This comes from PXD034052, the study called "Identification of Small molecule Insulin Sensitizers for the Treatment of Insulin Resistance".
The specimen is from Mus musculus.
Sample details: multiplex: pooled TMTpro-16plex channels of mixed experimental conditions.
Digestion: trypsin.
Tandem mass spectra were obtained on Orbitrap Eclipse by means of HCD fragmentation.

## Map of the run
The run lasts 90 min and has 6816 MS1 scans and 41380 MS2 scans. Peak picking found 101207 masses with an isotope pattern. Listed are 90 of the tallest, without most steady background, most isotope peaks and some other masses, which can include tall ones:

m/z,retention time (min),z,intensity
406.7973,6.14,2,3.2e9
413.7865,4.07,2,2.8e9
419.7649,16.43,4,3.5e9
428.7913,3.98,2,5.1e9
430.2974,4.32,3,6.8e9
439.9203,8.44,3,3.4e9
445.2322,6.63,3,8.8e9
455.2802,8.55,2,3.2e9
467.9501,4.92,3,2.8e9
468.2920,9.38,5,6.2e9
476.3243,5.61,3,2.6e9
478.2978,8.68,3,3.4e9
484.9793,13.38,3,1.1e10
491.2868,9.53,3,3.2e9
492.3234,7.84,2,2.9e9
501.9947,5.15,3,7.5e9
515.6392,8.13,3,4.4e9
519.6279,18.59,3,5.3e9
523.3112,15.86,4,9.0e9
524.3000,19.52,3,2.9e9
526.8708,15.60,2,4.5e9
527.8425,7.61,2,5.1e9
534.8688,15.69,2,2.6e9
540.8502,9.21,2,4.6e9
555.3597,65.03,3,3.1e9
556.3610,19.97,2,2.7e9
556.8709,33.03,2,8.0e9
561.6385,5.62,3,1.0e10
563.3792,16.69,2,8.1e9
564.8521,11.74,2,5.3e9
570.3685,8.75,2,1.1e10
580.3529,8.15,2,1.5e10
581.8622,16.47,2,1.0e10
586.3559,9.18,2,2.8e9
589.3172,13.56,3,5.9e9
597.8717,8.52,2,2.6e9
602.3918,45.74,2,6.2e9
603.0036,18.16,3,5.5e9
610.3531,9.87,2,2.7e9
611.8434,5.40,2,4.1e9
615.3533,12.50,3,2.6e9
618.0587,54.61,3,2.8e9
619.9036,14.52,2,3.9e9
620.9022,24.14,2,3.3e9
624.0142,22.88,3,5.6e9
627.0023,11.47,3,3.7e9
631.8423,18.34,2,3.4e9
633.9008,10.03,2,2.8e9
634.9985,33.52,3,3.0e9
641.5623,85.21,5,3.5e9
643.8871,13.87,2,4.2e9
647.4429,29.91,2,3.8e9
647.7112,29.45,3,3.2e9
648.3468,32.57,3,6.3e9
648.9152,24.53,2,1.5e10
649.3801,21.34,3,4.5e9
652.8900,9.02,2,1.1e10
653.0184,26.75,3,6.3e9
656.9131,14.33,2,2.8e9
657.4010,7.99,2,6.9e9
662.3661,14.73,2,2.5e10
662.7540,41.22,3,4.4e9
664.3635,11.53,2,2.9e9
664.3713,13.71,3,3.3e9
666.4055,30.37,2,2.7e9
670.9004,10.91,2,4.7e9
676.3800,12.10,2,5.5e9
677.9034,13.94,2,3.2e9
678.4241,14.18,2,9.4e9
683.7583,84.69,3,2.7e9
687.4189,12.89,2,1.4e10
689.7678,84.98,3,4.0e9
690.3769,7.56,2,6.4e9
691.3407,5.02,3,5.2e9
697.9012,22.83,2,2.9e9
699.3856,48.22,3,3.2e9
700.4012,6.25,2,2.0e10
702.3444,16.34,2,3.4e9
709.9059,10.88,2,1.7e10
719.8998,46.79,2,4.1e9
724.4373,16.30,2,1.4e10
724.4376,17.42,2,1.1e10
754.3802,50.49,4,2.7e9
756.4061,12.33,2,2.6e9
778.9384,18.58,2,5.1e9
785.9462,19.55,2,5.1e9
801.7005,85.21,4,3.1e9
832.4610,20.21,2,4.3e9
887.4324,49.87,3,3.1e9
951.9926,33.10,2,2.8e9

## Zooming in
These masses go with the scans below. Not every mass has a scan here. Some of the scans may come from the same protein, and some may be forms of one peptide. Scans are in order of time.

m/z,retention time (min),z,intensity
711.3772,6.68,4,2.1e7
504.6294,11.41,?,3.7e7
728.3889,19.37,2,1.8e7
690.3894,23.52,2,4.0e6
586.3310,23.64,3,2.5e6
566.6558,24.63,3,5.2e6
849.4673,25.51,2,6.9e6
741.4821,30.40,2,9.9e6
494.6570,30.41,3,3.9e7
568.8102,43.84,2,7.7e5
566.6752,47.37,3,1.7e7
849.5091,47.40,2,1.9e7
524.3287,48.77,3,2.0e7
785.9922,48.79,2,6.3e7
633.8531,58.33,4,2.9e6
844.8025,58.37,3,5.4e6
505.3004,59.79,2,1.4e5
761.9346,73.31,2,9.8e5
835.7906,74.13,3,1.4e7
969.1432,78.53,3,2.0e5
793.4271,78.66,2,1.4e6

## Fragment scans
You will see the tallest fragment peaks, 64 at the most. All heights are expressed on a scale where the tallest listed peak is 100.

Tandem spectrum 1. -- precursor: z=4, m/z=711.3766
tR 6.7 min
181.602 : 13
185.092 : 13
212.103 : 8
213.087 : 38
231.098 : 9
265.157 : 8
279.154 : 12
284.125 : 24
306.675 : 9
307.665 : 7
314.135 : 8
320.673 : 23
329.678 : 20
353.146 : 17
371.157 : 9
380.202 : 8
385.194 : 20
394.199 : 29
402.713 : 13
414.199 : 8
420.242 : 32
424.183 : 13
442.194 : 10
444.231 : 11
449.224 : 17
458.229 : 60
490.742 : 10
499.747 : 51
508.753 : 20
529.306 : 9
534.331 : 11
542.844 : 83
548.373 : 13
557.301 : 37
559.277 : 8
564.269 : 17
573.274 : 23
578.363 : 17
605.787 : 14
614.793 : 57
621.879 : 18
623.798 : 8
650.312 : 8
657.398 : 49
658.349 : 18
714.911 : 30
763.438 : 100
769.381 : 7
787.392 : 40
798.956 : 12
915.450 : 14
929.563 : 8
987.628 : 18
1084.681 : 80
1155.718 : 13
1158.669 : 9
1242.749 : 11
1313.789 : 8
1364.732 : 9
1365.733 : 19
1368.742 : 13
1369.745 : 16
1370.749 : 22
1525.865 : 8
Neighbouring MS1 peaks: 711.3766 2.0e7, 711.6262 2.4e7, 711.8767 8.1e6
Putative IDs:
* (+304.21)-DHTEQTETAPDASAPPSVRPK(+304.21) (99%)
Source protein: (E3-independent) E2 ubiquitin-conjugating enzyme UBE2O (Ube2o, Q6ZPJ3)
Ions assigned: 185.092 -> internal PS | 213.087 -> internal PD | 231.098 -> internal TE | 279.154 -> b2++ | 284.125 -> internal APD | 320.673 -> b3-H2O++ | 329.678 -> b3++ | 371.157 -> internal PDAS | 385.194 -> b4-H2O++ | 394.199 -> b4++ | 420.242 -> b1 | 442.194 -> internal PDASA | 449.224 -> b5-H2O++ | 458.229 -> b5++ | 499.747 -> b6-H2O++ | 508.753 -> b6++ | 529.306 -> a2 | 534.331 -> y7-NH3++ | 542.844 -> y7++ | 548.373 -> y2 | 557.301 -> b2 | 564.269 -> b7-H2O++ | 573.274 -> b7++ | 578.363 -> y8++ | 614.793 -> b8-H2O++ | 621.879 -> y9++ | 623.798 -> b8++ | 650.312 -> b9-H2O++ | 657.398 -> y10++ | 658.349 -> b3 | 714.911 -> y11++ | 763.438 -> y12++ | 769.381 -> b4-H2O | 787.392 -> b4 | 798.956 -> y13++ | 915.450 -> b5 | 987.628 -> y6 | 1084.681 -> y7 | 1155.718 -> y8 | 1242.749 -> y9 | 1313.789 -> y10 | 1525.865 -> y12

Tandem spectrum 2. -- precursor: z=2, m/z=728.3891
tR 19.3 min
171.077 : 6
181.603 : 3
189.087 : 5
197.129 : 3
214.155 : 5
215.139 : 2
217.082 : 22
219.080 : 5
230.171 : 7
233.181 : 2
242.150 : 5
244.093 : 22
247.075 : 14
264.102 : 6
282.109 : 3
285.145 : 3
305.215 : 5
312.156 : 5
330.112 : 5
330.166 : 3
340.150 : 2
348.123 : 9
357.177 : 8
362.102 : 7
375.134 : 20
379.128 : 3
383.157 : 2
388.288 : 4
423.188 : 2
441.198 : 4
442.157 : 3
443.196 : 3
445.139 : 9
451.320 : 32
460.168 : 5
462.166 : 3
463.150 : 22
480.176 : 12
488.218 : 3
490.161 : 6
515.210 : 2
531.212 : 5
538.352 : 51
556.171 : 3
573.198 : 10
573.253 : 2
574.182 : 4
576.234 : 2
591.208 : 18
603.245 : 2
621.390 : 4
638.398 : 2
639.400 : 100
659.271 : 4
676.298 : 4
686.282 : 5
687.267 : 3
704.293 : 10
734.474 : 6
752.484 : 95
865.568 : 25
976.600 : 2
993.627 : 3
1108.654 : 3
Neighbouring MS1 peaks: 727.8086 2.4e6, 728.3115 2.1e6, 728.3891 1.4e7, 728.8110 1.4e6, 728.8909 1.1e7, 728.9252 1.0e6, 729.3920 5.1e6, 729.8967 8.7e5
Putative IDs: no reliable match

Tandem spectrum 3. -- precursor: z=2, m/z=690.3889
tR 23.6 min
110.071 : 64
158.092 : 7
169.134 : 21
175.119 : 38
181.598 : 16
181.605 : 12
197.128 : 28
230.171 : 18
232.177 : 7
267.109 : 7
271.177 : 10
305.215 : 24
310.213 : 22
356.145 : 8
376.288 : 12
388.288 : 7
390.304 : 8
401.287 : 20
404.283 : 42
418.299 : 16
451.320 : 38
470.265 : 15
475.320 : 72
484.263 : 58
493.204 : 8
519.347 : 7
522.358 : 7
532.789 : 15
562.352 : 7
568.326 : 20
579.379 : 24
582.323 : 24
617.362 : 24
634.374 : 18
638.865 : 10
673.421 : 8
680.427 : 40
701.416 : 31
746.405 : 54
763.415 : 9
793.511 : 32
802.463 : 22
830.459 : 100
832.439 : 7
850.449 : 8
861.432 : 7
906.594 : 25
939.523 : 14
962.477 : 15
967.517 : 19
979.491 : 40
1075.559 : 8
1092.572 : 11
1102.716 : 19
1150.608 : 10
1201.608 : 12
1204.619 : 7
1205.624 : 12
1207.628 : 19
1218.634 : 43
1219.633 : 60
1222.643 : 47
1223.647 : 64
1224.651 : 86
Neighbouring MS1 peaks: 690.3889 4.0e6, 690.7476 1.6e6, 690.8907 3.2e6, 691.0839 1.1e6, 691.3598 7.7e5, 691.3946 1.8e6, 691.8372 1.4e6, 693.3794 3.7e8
Putative IDs:
* (+304.21)-LTDESEILR (99%)
Source protein: Protein HID1 (Hid1, Q8R1F6)
Ions assigned: 158.092 -> y1-NH3 | 175.119 -> y1 | 271.177 -> y2-NH3 | 305.215 -> intact tag | 390.304 -> a1 | 401.287 -> y3 | 418.299 -> b1 | 519.347 -> b2 | 617.362 -> y5 | 634.374 -> b3 | 746.405 -> y6 | 763.415 -> b4 | 832.439 -> b5-H2O | 850.449 -> b5 | 861.432 -> y7 | 962.477 -> y8 | 979.491 -> b6 | 1092.572 -> b7

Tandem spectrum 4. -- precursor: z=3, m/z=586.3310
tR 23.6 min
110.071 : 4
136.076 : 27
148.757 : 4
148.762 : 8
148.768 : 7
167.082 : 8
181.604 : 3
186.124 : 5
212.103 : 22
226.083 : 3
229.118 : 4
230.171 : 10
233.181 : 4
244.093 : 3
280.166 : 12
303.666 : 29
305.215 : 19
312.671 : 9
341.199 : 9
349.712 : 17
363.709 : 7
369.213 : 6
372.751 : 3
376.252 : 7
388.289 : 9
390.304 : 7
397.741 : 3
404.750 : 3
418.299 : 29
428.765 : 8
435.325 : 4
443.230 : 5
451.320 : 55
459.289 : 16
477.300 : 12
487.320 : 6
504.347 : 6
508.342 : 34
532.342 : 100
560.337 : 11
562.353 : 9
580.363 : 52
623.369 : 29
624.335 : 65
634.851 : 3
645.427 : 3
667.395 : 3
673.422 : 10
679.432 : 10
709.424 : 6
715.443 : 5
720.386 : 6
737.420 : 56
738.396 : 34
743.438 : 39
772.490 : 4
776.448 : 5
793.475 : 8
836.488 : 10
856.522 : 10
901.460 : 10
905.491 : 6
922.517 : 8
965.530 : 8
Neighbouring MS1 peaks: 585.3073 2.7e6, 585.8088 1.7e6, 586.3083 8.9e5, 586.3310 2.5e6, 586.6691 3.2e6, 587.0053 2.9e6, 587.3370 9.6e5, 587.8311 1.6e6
Putative IDs:
* (+304.21)-LNPNLYDN(+0.98)GK(+304.21) (99%)
Source protein: (E3-independent) E2 ubiquitin-conjugating enzyme UBE2O (Ube2o, Q6ZPJ3)
Ions assigned: 136.076 -> imm. Y | 212.103 -> internal NP | 305.215 -> intact tag | 390.304 -> a1 | 418.299 -> b1 | 451.320 -> y1 | 504.347 -> a2 | 508.342 -> y2 | 532.342 -> b2 | 623.369 -> y3 | 715.443 -> a4 | 720.386 -> y4-H2O | 738.396 -> y4 | 743.438 -> b4 | 856.522 -> b5 | 901.460 -> y5

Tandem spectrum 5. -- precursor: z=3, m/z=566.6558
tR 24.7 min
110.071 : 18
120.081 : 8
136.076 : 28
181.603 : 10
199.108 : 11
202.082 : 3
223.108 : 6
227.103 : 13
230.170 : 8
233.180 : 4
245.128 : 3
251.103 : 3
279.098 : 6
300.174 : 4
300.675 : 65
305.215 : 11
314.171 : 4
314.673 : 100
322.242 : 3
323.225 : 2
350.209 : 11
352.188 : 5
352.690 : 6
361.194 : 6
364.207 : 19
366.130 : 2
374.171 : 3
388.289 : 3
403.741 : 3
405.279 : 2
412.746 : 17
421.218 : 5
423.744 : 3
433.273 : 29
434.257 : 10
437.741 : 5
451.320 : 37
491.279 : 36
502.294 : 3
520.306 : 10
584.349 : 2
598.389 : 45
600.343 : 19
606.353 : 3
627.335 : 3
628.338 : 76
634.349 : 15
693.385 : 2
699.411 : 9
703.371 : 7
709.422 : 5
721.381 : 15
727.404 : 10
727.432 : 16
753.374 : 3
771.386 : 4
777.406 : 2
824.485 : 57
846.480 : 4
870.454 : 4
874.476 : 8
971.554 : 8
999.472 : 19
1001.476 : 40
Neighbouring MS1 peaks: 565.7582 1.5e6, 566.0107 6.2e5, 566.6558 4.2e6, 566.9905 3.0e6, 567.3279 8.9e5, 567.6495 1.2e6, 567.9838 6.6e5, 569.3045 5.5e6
Putative IDs:
* (+304.21)-EGHVFPEFK(+304.21) (99%)
Source protein: Hepatocyte growth factor-regulated tyrosine kinase substrate (Hgs, Q99LI8)
Ions assigned: 110.071 -> imm. H | 120.081 -> imm. F | 199.108 -> internal PE-CO | 227.103 -> internal PE | 245.128 -> internal FP | 305.215 -> intact tag | 314.673 -> b3++ | 364.207 -> b4++ | 374.171 -> internal FPE | 403.741 -> y4-H2O++ | 412.746 -> y4++ | 434.257 -> b1 | 437.741 -> b5++ | 451.320 -> y1 | 491.279 -> b2 | 598.389 -> y2 | 600.343 -> a3 | 628.338 -> b3 | 699.411 -> a4 | 709.422 -> y3-H2O | 727.404 -> b4 | 727.432 -> y3 | 824.485 -> y4 | 846.480 -> a5 | 874.476 -> b5 | 971.554 -> y5

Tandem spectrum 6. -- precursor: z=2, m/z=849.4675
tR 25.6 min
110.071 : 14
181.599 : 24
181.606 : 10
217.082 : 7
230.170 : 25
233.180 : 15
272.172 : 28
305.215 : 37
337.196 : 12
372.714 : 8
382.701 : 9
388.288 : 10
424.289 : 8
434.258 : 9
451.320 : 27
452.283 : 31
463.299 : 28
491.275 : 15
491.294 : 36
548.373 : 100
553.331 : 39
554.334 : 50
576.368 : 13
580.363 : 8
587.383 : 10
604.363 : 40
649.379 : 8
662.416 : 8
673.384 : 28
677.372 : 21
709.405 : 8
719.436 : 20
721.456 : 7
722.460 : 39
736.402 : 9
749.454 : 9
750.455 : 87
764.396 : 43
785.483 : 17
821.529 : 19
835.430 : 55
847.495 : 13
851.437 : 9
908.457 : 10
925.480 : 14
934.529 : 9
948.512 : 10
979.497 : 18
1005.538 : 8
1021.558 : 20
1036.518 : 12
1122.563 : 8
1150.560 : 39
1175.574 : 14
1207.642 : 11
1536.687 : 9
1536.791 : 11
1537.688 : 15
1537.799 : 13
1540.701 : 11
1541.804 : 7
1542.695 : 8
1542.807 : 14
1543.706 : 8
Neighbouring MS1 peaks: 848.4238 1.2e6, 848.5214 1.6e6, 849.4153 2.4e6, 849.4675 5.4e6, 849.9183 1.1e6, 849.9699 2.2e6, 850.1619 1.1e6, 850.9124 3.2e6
Putative IDs:
* (+304.21)-WWSSGAGNPK(+304.21) (99%)
Source protein: Acyl-CoA dehydrogenase family member 11 (Acad11, Q80XL6)
Ions assigned: 305.215 -> intact tag | 451.320 -> y1 | 463.299 -> a1 | 491.294 -> b1 | 548.373 -> y2 | 649.379 -> a2 | 662.416 -> y3 | 677.372 -> b2 | 719.436 -> y4 | 847.495 -> y6 | 851.437 -> b4 | 908.457 -> b5 | 934.529 -> y7 | 979.497 -> b6 | 1021.558 -> y8 | 1036.518 -> b7 | 1122.563 -> a8 | 1150.560 -> b8 | 1207.642 -> y9

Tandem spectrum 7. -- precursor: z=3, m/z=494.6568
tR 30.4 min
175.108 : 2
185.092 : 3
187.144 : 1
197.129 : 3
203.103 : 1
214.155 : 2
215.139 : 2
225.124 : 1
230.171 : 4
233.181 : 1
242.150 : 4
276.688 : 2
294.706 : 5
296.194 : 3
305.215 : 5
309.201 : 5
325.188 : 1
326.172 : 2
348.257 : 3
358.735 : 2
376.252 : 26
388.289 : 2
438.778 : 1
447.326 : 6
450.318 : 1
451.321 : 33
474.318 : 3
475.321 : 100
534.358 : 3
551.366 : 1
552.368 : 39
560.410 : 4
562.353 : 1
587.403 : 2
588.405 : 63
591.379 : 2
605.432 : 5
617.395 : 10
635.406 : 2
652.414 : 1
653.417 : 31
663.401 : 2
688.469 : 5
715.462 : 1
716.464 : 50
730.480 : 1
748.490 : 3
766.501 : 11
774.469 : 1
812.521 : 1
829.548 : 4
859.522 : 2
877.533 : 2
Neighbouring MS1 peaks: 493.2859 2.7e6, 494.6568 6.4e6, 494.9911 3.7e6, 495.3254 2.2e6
Putative IDs:
* (+304.21)-AVIQLTTK(+304.21) (99%)
Source protein: Protein HID1 (Hid1, Q8R1F6)
Ions assigned: 175.108 -> internal TT-CO | 185.092 -> internal TT-H2O | 187.144 -> internal LT-CO | 197.129 -> internal LT-H2O | 203.103 -> internal TT | 214.155 -> internal IQ-CO | 215.139 -> internal LT | 242.150 -> internal IQ | 276.688 -> y2++ | 305.215 -> intact tag | 348.257 -> a1 | 376.252 -> b1 | 438.778 -> y5-H2O++ | 447.326 -> a2 | 451.321 -> y1 | 475.321 -> b2 | 534.358 -> y2-H2O | 552.368 -> y2 | 560.410 -> a3 | 588.405 -> b3 | 635.406 -> y3-H2O | 653.417 -> y3 | 688.469 -> a4 | 716.464 -> b4 | 748.490 -> y4-H2O | 766.501 -> y4 | 812.521 -> b5-NH3 | 829.548 -> b5 | 877.533 -> y5-NH3

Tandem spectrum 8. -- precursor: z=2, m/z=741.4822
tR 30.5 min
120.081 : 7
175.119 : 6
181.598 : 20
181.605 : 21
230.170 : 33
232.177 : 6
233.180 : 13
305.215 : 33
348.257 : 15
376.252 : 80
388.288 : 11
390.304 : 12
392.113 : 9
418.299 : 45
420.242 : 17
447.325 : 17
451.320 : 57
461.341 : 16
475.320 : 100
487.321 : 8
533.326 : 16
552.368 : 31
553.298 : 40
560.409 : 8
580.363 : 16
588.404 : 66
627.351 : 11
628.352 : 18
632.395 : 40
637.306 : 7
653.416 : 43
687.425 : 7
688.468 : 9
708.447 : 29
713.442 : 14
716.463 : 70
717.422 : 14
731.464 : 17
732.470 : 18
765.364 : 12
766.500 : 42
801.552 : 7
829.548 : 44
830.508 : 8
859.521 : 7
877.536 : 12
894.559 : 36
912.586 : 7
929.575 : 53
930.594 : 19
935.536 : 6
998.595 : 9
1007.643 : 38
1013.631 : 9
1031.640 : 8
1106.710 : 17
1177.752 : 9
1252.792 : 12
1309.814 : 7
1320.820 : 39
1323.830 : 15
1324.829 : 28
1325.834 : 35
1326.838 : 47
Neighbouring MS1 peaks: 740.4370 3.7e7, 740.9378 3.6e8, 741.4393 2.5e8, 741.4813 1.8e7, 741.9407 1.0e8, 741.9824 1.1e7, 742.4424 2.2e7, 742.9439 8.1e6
Same neutral mass as scan 7, at another charge and at about the same time. Shared peaks include scan 7's b2, b3, b4, b5, y1, y2, y3 and y4.
Putative IDs:
* (+304.21)-AVIQLTTK(+304.21) (99%)
Source protein: Protein HID1 (Hid1, Q8R1F6)
Ions assigned: 305.215 -> intact tag | 348.257 -> a1 | 376.252 -> b1 | 447.325 -> a2 | 451.320 -> y1 | 475.320 -> b2 | 552.368 -> y2 | 560.409 -> a3 | 588.404 -> b3 | 653.416 -> y3 | 688.468 -> a4 | 716.463 -> b4 | 732.470 -> parent-H2O++ | 766.500 -> y4 | 801.552 -> a5 | 829.548 -> b5 | 877.536 -> y5-NH3 | 894.559 -> y5 | 912.586 -> b6-H2O | 930.594 -> b6 | 1007.643 -> y6 | 1013.631 -> b7-H2O | 1031.640 -> b7 | 1106.710 -> y7

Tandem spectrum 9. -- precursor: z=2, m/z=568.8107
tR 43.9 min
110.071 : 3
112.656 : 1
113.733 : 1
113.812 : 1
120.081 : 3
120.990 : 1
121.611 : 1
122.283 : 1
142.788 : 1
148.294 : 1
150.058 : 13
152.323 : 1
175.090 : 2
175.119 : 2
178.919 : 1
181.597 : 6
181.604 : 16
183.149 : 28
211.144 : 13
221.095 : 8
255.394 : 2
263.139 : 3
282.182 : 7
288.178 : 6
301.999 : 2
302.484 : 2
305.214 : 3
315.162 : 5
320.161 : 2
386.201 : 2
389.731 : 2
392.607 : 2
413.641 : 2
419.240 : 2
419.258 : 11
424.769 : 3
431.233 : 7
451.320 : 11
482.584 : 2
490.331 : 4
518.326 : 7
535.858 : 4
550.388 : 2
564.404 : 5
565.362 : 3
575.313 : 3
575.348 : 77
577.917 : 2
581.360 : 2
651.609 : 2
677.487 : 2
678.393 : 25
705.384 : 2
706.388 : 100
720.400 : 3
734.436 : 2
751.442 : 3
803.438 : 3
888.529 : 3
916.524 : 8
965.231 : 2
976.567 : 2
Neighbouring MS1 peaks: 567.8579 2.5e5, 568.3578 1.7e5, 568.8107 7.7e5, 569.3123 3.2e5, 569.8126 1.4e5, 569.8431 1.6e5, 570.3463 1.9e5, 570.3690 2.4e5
Putative IDs:
* (+304.21)-NVGMPIAM (99%)
Source protein: Bifunctional methylenetetrahydrofolate dehydrogenase/cyclohydrolase, mitochondrial (Mthfd2, P18155) (or a close relative)
Ions assigned: 150.058 -> y1 | 183.149 -> internal PI-CO | 211.144 -> internal PI | 221.095 -> y2 | 282.182 -> internal PIA | 305.214 -> intact tag | 419.258 -> b1 | 431.233 -> y4 | 490.331 -> a2 | 518.326 -> b2 | 575.348 -> b3 | 678.393 -> a4 | 706.388 -> b4 | 803.438 -> b5 | 888.529 -> a6 | 916.524 -> b6

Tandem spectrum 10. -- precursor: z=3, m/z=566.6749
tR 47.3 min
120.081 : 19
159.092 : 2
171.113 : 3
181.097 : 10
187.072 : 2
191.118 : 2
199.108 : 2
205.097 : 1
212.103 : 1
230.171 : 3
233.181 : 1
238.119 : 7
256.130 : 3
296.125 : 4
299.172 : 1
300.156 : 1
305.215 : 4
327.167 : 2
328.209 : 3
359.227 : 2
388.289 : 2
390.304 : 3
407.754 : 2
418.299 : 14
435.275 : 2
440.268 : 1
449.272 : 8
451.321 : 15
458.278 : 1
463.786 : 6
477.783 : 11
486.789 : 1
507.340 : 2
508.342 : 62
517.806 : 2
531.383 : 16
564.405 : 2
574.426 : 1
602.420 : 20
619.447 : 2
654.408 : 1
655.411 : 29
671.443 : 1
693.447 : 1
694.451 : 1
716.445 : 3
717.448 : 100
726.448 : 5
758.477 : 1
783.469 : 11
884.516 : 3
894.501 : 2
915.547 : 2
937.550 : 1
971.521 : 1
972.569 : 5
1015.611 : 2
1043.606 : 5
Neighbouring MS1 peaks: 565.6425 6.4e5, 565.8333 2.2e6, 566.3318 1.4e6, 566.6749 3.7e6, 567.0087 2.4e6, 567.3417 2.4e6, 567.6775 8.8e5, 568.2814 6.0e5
Putative IDs:
* (+304.21)-LLADPTGAFGK(+304.21) (99%)
Source protein: Peroxiredoxin-5, mitochondrial (Prdx5, P99029)
Ions assigned: 120.081 -> imm. F | 171.113 -> internal PT-CO | 181.097 -> internal PT-H2O | 187.072 -> internal AD | 199.108 -> internal PT | 205.097 -> internal FG | 238.119 -> internal PTG-H2O | 256.130 -> internal PTG | 300.156 -> internal LAD | 305.215 -> intact tag | 327.167 -> internal PTGA | 328.209 -> y3++ | 390.304 -> a1 | 418.299 -> b1 | 451.321 -> y1 | 508.342 -> y2 | 531.383 -> b2 | 574.426 -> a3 | 602.420 -> b3 | 655.411 -> y3 | 717.448 -> b4 | 726.448 -> y4 | 783.469 -> y5 | 884.516 -> y6 | 915.547 -> b6 | 972.569 -> b7 | 1015.611 -> a8 | 1043.606 -> b8

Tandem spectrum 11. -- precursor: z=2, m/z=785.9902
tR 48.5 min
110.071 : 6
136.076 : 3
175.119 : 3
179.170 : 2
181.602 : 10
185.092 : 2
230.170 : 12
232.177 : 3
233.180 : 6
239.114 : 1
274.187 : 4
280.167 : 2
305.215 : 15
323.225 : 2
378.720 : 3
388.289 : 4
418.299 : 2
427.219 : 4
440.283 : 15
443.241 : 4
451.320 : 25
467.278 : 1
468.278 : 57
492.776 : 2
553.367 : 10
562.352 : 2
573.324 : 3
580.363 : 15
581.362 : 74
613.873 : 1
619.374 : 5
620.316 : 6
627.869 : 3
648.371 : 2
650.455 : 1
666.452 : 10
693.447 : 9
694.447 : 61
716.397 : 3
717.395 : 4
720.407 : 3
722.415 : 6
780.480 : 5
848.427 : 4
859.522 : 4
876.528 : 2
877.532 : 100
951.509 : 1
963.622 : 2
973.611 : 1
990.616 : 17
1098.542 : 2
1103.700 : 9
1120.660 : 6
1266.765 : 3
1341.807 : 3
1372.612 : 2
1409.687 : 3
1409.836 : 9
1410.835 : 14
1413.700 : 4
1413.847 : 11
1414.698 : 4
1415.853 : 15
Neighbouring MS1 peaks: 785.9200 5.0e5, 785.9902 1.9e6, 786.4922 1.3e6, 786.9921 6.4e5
Putative IDs:
* (+304.21)-YLLPSLEK(+304.21) (99%)
Source protein: Caspase activity and apoptosis inhibitor 1 (Caap1, Q8VDY9)
Ions assigned: 136.076 -> imm. Y | 185.092 -> internal PS | 305.215 -> intact tag | 427.219 -> internal PSLE | 440.283 -> a1 | 451.320 -> y1 | 468.278 -> b1 | 553.367 -> a2 | 562.352 -> y2-H2O | 580.363 -> y2 | 581.362 -> b2 | 666.452 -> a3 | 693.447 -> y3 | 694.447 -> b3 | 780.480 -> y4 | 859.522 -> y5-H2O | 877.532 -> y5 | 973.611 -> b6-H2O | 990.616 -> y6 | 1103.700 -> y7 | 1120.660 -> b7

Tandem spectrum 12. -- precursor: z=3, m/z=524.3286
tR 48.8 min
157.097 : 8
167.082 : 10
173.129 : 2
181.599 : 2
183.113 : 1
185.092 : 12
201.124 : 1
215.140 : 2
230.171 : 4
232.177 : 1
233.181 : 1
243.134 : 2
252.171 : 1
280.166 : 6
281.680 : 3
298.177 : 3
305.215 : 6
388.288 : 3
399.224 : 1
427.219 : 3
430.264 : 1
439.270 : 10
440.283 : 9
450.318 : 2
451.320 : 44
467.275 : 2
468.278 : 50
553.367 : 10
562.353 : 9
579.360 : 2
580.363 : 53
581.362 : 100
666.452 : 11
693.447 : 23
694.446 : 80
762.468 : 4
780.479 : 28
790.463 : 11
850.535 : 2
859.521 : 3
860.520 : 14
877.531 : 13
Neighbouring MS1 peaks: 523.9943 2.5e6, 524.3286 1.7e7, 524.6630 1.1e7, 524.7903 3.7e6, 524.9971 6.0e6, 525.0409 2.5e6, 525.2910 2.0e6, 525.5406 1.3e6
Same neutral mass as scan 11, in a different charge state and at about the same time. The peaks in common include that scan's b1, b2, b3, y1, y2, y3, y4 and y5.
Putative IDs:
* (+304.21)-YLLPSLEK(+304.21) (99%)
Source protein: Caspase activity and apoptosis inhibitor 1 (Caap1, Q8VDY9)
Ions assigned: 157.097 -> internal PS-CO | 167.082 -> internal PS-H2O | 173.129 -> internal SL-CO | 183.113 -> internal SL-H2O | 185.092 -> internal PS | 201.124 -> internal SL | 215.140 -> internal LE-CO | 243.134 -> internal LE | 280.166 -> internal LPS-H2O | 281.680 -> y2-H2O++ | 298.177 -> internal LPS | 305.215 -> intact tag | 427.219 -> internal PSLE | 430.264 -> y5-H2O++ | 439.270 -> y5++ | 440.283 -> a1 | 451.320 -> y1 | 468.278 -> b1 | 553.367 -> a2 | 562.353 -> y2-H2O | 580.363 -> y2 | 581.362 -> b2 | 666.452 -> a3 | 693.447 -> y3 | 694.446 -> b3 | 762.468 -> y4-H2O | 780.479 -> y4 | 859.521 -> y5-H2O | 860.520 -> b5-H2O | 877.531 -> y5

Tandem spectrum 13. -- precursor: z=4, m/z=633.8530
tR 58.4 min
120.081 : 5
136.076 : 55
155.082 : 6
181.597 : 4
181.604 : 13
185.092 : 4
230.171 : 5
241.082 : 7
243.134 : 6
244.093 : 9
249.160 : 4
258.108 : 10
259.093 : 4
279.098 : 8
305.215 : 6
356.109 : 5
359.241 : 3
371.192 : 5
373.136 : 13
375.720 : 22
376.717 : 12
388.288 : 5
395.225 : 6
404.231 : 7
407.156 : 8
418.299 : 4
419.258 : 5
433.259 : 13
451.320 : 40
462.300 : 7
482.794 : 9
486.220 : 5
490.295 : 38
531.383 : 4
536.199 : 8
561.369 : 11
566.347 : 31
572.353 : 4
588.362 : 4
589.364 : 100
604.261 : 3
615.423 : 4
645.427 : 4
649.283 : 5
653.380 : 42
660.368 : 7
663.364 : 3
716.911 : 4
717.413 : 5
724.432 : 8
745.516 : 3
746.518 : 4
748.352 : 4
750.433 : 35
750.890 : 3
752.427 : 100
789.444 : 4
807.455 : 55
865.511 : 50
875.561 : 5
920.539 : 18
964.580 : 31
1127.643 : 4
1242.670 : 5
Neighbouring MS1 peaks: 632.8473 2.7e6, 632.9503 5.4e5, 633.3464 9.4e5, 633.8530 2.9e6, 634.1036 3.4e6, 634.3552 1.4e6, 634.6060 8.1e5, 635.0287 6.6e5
Putative IDs:
* (+304.21)-GGAVYLVYDQELLGPSDK(+304.21) (99%)
Source protein: MICOS complex subunit MIC13 (Micos13, Q8R404)
Ions assigned: 136.076 -> imm. Y | 155.082 -> internal GP | 185.092 -> internal PS | 243.134 -> internal EL | 244.093 -> internal DQ | 258.108 -> internal QE | 279.098 -> internal YD | 305.215 -> intact tag | 371.192 -> internal QEL | 373.136 -> internal DQE | 375.720 -> y4++ | 395.225 -> y5-H2O++ | 404.231 -> y5++ | 407.156 -> internal YDQ | 419.258 -> b2 | 451.320 -> y1 | 462.300 -> a3 | 486.220 -> internal DQEL | 490.295 -> b3 | 536.199 -> internal YDQE | 561.369 -> a4 | 566.347 -> y2 | 589.364 -> b4 | 653.380 -> y3 | 724.432 -> a5 | 750.433 -> y4 | 752.427 -> b5 | 789.444 -> y5-H2O | 807.455 -> y5 | 865.511 -> b6 | 920.539 -> y6 | 964.580 -> b7 | 1127.643 -> b8 | 1242.670 -> b9

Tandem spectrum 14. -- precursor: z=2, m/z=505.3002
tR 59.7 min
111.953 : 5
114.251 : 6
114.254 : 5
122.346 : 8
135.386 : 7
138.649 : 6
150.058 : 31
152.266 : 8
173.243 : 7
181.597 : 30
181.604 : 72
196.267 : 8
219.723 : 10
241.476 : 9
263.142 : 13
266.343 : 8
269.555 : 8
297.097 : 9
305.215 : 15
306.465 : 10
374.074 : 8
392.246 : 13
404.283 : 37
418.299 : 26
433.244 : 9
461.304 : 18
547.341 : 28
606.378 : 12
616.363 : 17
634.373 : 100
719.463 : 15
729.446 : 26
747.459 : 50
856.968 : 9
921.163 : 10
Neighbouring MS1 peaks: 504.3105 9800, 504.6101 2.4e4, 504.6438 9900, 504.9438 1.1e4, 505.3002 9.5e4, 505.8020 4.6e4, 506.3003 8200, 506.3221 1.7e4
Putative IDs: no reliable match

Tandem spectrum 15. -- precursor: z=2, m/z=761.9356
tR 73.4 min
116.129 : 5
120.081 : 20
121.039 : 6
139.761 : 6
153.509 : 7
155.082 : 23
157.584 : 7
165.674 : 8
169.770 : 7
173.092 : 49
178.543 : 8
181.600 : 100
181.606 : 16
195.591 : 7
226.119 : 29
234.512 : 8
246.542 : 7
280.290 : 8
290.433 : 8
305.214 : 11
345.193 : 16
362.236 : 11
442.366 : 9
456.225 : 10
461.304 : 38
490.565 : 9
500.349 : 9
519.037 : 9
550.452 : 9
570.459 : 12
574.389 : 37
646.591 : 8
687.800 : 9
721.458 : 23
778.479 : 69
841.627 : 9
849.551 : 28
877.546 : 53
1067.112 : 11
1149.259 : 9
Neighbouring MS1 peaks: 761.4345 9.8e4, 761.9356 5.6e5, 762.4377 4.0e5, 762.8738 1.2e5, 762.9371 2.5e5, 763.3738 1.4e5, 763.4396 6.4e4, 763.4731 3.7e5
Putative IDs:
* (+304.21)-GVLFGVPGAFTPG (99%)
Source protein: Peroxiredoxin-5, mitochondrial (Prdx5, P99029)
Ions assigned: 120.081 -> imm. F | 155.082 -> y2-H2O | 173.092 -> y2 | 226.119 -> internal PGA | 305.214 -> intact tag | 362.236 -> b1 | 461.304 -> b2 | 574.389 -> b3 | 721.458 -> b4 | 778.479 -> b5 | 849.551 -> a6 | 877.546 -> b6

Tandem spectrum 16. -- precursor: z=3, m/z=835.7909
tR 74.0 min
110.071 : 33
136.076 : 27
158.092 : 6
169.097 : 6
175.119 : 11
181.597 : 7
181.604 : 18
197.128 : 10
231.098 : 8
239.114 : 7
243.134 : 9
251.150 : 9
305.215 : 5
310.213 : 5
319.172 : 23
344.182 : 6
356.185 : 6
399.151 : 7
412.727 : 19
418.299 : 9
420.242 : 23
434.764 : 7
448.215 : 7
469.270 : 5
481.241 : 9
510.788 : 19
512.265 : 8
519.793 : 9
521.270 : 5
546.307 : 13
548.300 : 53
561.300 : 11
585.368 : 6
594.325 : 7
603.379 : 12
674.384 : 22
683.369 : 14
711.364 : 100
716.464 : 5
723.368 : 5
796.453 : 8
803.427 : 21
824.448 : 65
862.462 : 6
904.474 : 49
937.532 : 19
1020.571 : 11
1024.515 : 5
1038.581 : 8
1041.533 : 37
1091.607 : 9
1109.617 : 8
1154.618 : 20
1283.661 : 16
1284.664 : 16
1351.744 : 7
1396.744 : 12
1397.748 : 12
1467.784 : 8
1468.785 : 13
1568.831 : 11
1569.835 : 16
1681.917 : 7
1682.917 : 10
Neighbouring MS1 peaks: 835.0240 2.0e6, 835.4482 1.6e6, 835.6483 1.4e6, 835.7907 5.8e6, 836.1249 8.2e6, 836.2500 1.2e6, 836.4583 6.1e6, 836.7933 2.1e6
Putative IDs:
* (+304.21)-DQYLLTALELHTELLESGR (99%)
Source protein: RAB11-binding protein RELCH (Relch, Q148V7)
Ions assigned: 110.071 -> imm. H | 136.076 -> imm. Y | 158.092 -> y1-NH3 | 175.119 -> y1 | 231.098 -> internal TE | 239.114 -> internal HT | 243.134 -> internal LE | 251.150 -> internal LH | 305.215 -> intact tag | 319.172 -> y3 | 344.182 -> internal TEL | 420.242 -> b1 | 448.215 -> y4 | 481.241 -> internal ELHT | 512.265 -> y9-H2O++ | 521.270 -> y9++ | 548.300 -> b2 | 561.300 -> y5 | 674.384 -> y6 | 683.369 -> a3 | 711.364 -> b3 | 796.453 -> a4 | 803.427 -> y7 | 824.448 -> b4 | 904.474 -> y8 | 937.532 -> b5 | 1020.571 -> b6-H2O | 1024.515 -> y9-NH3 | 1038.581 -> b6 | 1041.533 -> y9 | 1091.607 -> b7-H2O | 1109.617 -> b7 | 1154.618 -> y10 | 1283.661 -> y11 | 1284.664 -> y11 iso1 | 1351.744 -> b9 | 1396.744 -> y12 | 1397.748 -> y12 iso1 | 1467.784 -> y13 | 1468.785 -> y13 iso1 | 1568.831 -> y14 | 1569.835 -> y14 iso1 | 1681.917 -> y15 | 1682.917 -> y15 iso1

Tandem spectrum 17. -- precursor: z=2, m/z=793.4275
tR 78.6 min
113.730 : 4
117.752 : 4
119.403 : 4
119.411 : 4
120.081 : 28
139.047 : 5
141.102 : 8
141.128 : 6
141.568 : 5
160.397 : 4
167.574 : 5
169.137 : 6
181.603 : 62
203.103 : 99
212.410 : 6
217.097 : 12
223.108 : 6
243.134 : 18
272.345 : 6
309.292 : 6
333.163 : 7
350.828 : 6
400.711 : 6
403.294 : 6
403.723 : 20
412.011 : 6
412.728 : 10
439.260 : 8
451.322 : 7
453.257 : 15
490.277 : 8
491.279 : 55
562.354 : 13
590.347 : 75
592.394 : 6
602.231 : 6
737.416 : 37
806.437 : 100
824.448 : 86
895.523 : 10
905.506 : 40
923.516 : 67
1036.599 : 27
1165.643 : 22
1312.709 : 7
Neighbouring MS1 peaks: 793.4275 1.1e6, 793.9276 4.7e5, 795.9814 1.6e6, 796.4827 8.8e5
Putative IDs:
* (+304.21)-GEVFSVLEFAPS (99%)
Source protein: (E3-independent) E2 ubiquitin-conjugating enzyme UBE2O (Ube2o, Q6ZPJ3)
Ions assigned: 120.081 -> imm. F | 203.103 -> y2 | 243.134 -> internal LE | 491.279 -> b2 | 562.354 -> a3 | 590.347 -> b3 | 737.416 -> b4 | 806.437 -> b5-H2O | 824.448 -> b5 | 895.523 -> a6 | 905.506 -> b6-H2O | 923.516 -> b6 | 1036.599 -> b7 | 1165.643 -> b8 | 1312.709 -> b9

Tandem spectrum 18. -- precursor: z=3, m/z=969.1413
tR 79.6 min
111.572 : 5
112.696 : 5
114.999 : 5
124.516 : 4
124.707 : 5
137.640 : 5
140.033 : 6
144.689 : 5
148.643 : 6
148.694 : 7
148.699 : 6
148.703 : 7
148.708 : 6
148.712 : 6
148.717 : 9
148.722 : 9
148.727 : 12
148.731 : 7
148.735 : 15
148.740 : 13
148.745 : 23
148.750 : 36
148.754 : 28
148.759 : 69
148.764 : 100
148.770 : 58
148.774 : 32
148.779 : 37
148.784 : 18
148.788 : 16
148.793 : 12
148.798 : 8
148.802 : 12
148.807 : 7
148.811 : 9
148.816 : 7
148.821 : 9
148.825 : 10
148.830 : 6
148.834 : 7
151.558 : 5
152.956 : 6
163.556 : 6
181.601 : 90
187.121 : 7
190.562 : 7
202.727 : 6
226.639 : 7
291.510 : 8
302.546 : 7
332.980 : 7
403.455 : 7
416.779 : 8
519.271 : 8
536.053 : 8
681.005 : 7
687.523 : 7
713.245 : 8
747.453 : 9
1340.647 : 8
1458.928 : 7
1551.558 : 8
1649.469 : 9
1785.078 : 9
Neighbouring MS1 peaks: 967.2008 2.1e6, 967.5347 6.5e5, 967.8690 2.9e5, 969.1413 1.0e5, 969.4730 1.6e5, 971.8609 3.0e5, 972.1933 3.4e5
Putative IDs: unknown

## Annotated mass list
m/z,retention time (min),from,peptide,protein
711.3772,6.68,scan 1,(+304.21)-DHTEQTETAPDASAPPSVRPK(+304.21),Ube2o
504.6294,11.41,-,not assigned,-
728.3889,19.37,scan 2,not assigned,-
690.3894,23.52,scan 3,(+304.21)-LTDESEILR,Hid1
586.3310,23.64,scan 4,(+304.21)-LNPNLYDN(+0.98)GK(+304.21),Ube2o
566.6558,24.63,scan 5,(+304.21)-EGHVFPEFK(+304.21),Hgs
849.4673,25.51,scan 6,(+304.21)-WWSSGAGNPK(+304.21),Acad11
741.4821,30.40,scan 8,(+304.21)-AVIQLTTK(+304.21),Hid1
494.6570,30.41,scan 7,(+304.21)-AVIQLTTK(+304.21),Hid1
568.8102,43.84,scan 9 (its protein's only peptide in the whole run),(+304.21)-NVGMPIAM,Mthfd2 (or a close relative) (rests on one peptide)
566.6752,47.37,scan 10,(+304.21)-LLADPTGAFGK(+304.21),Prdx5
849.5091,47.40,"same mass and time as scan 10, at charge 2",(+304.21)-LLADPTGAFGK(+304.21),Prdx5
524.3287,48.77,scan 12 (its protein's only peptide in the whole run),(+304.21)-YLLPSLEK(+304.21),Caap1 (rests on one peptide)
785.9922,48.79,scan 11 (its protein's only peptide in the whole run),(+304.21)-YLLPSLEK(+304.21),Caap1 (rests on one peptide)
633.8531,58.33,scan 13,(+304.21)-GGAVYLVYDQELLGPSDK(+304.21),Micos13
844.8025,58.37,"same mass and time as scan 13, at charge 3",(+304.21)-GGAVYLVYDQELLGPSDK(+304.21),Micos13
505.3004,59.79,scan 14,not assigned,-
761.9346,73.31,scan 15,(+304.21)-GVLFGVPGAFTPG,Prdx5
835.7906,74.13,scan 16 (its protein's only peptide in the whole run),(+304.21)-DQYLLTALELHTELLESGR,Relch (rests on one peptide)
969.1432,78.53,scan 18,not assigned,-
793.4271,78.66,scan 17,(+304.21)-GEVFSVLEFAPS,Ube2o

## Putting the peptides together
- Scans 1, 4 and 17: 3 peptides of (E3-independent) E2 ubiquitin-conjugating enzyme UBE2O (Ube2o, Q6ZPJ3). These scans cover residues 923-934, 1026-1035 and 1211-1231 of its 1288 residues.
- Scans 3, 7 and 8: 2 peptides of Protein HID1 (Hid1, Q8R1F6). These scans cover residues 13-20 and 717-725 of its 788 residues.
- Scans 10 and 15: 2 peptides of Peroxiredoxin-5, mitochondrial (Prdx5, P99029). These scans cover residues 83-95 and 145-155 of its 210 residues.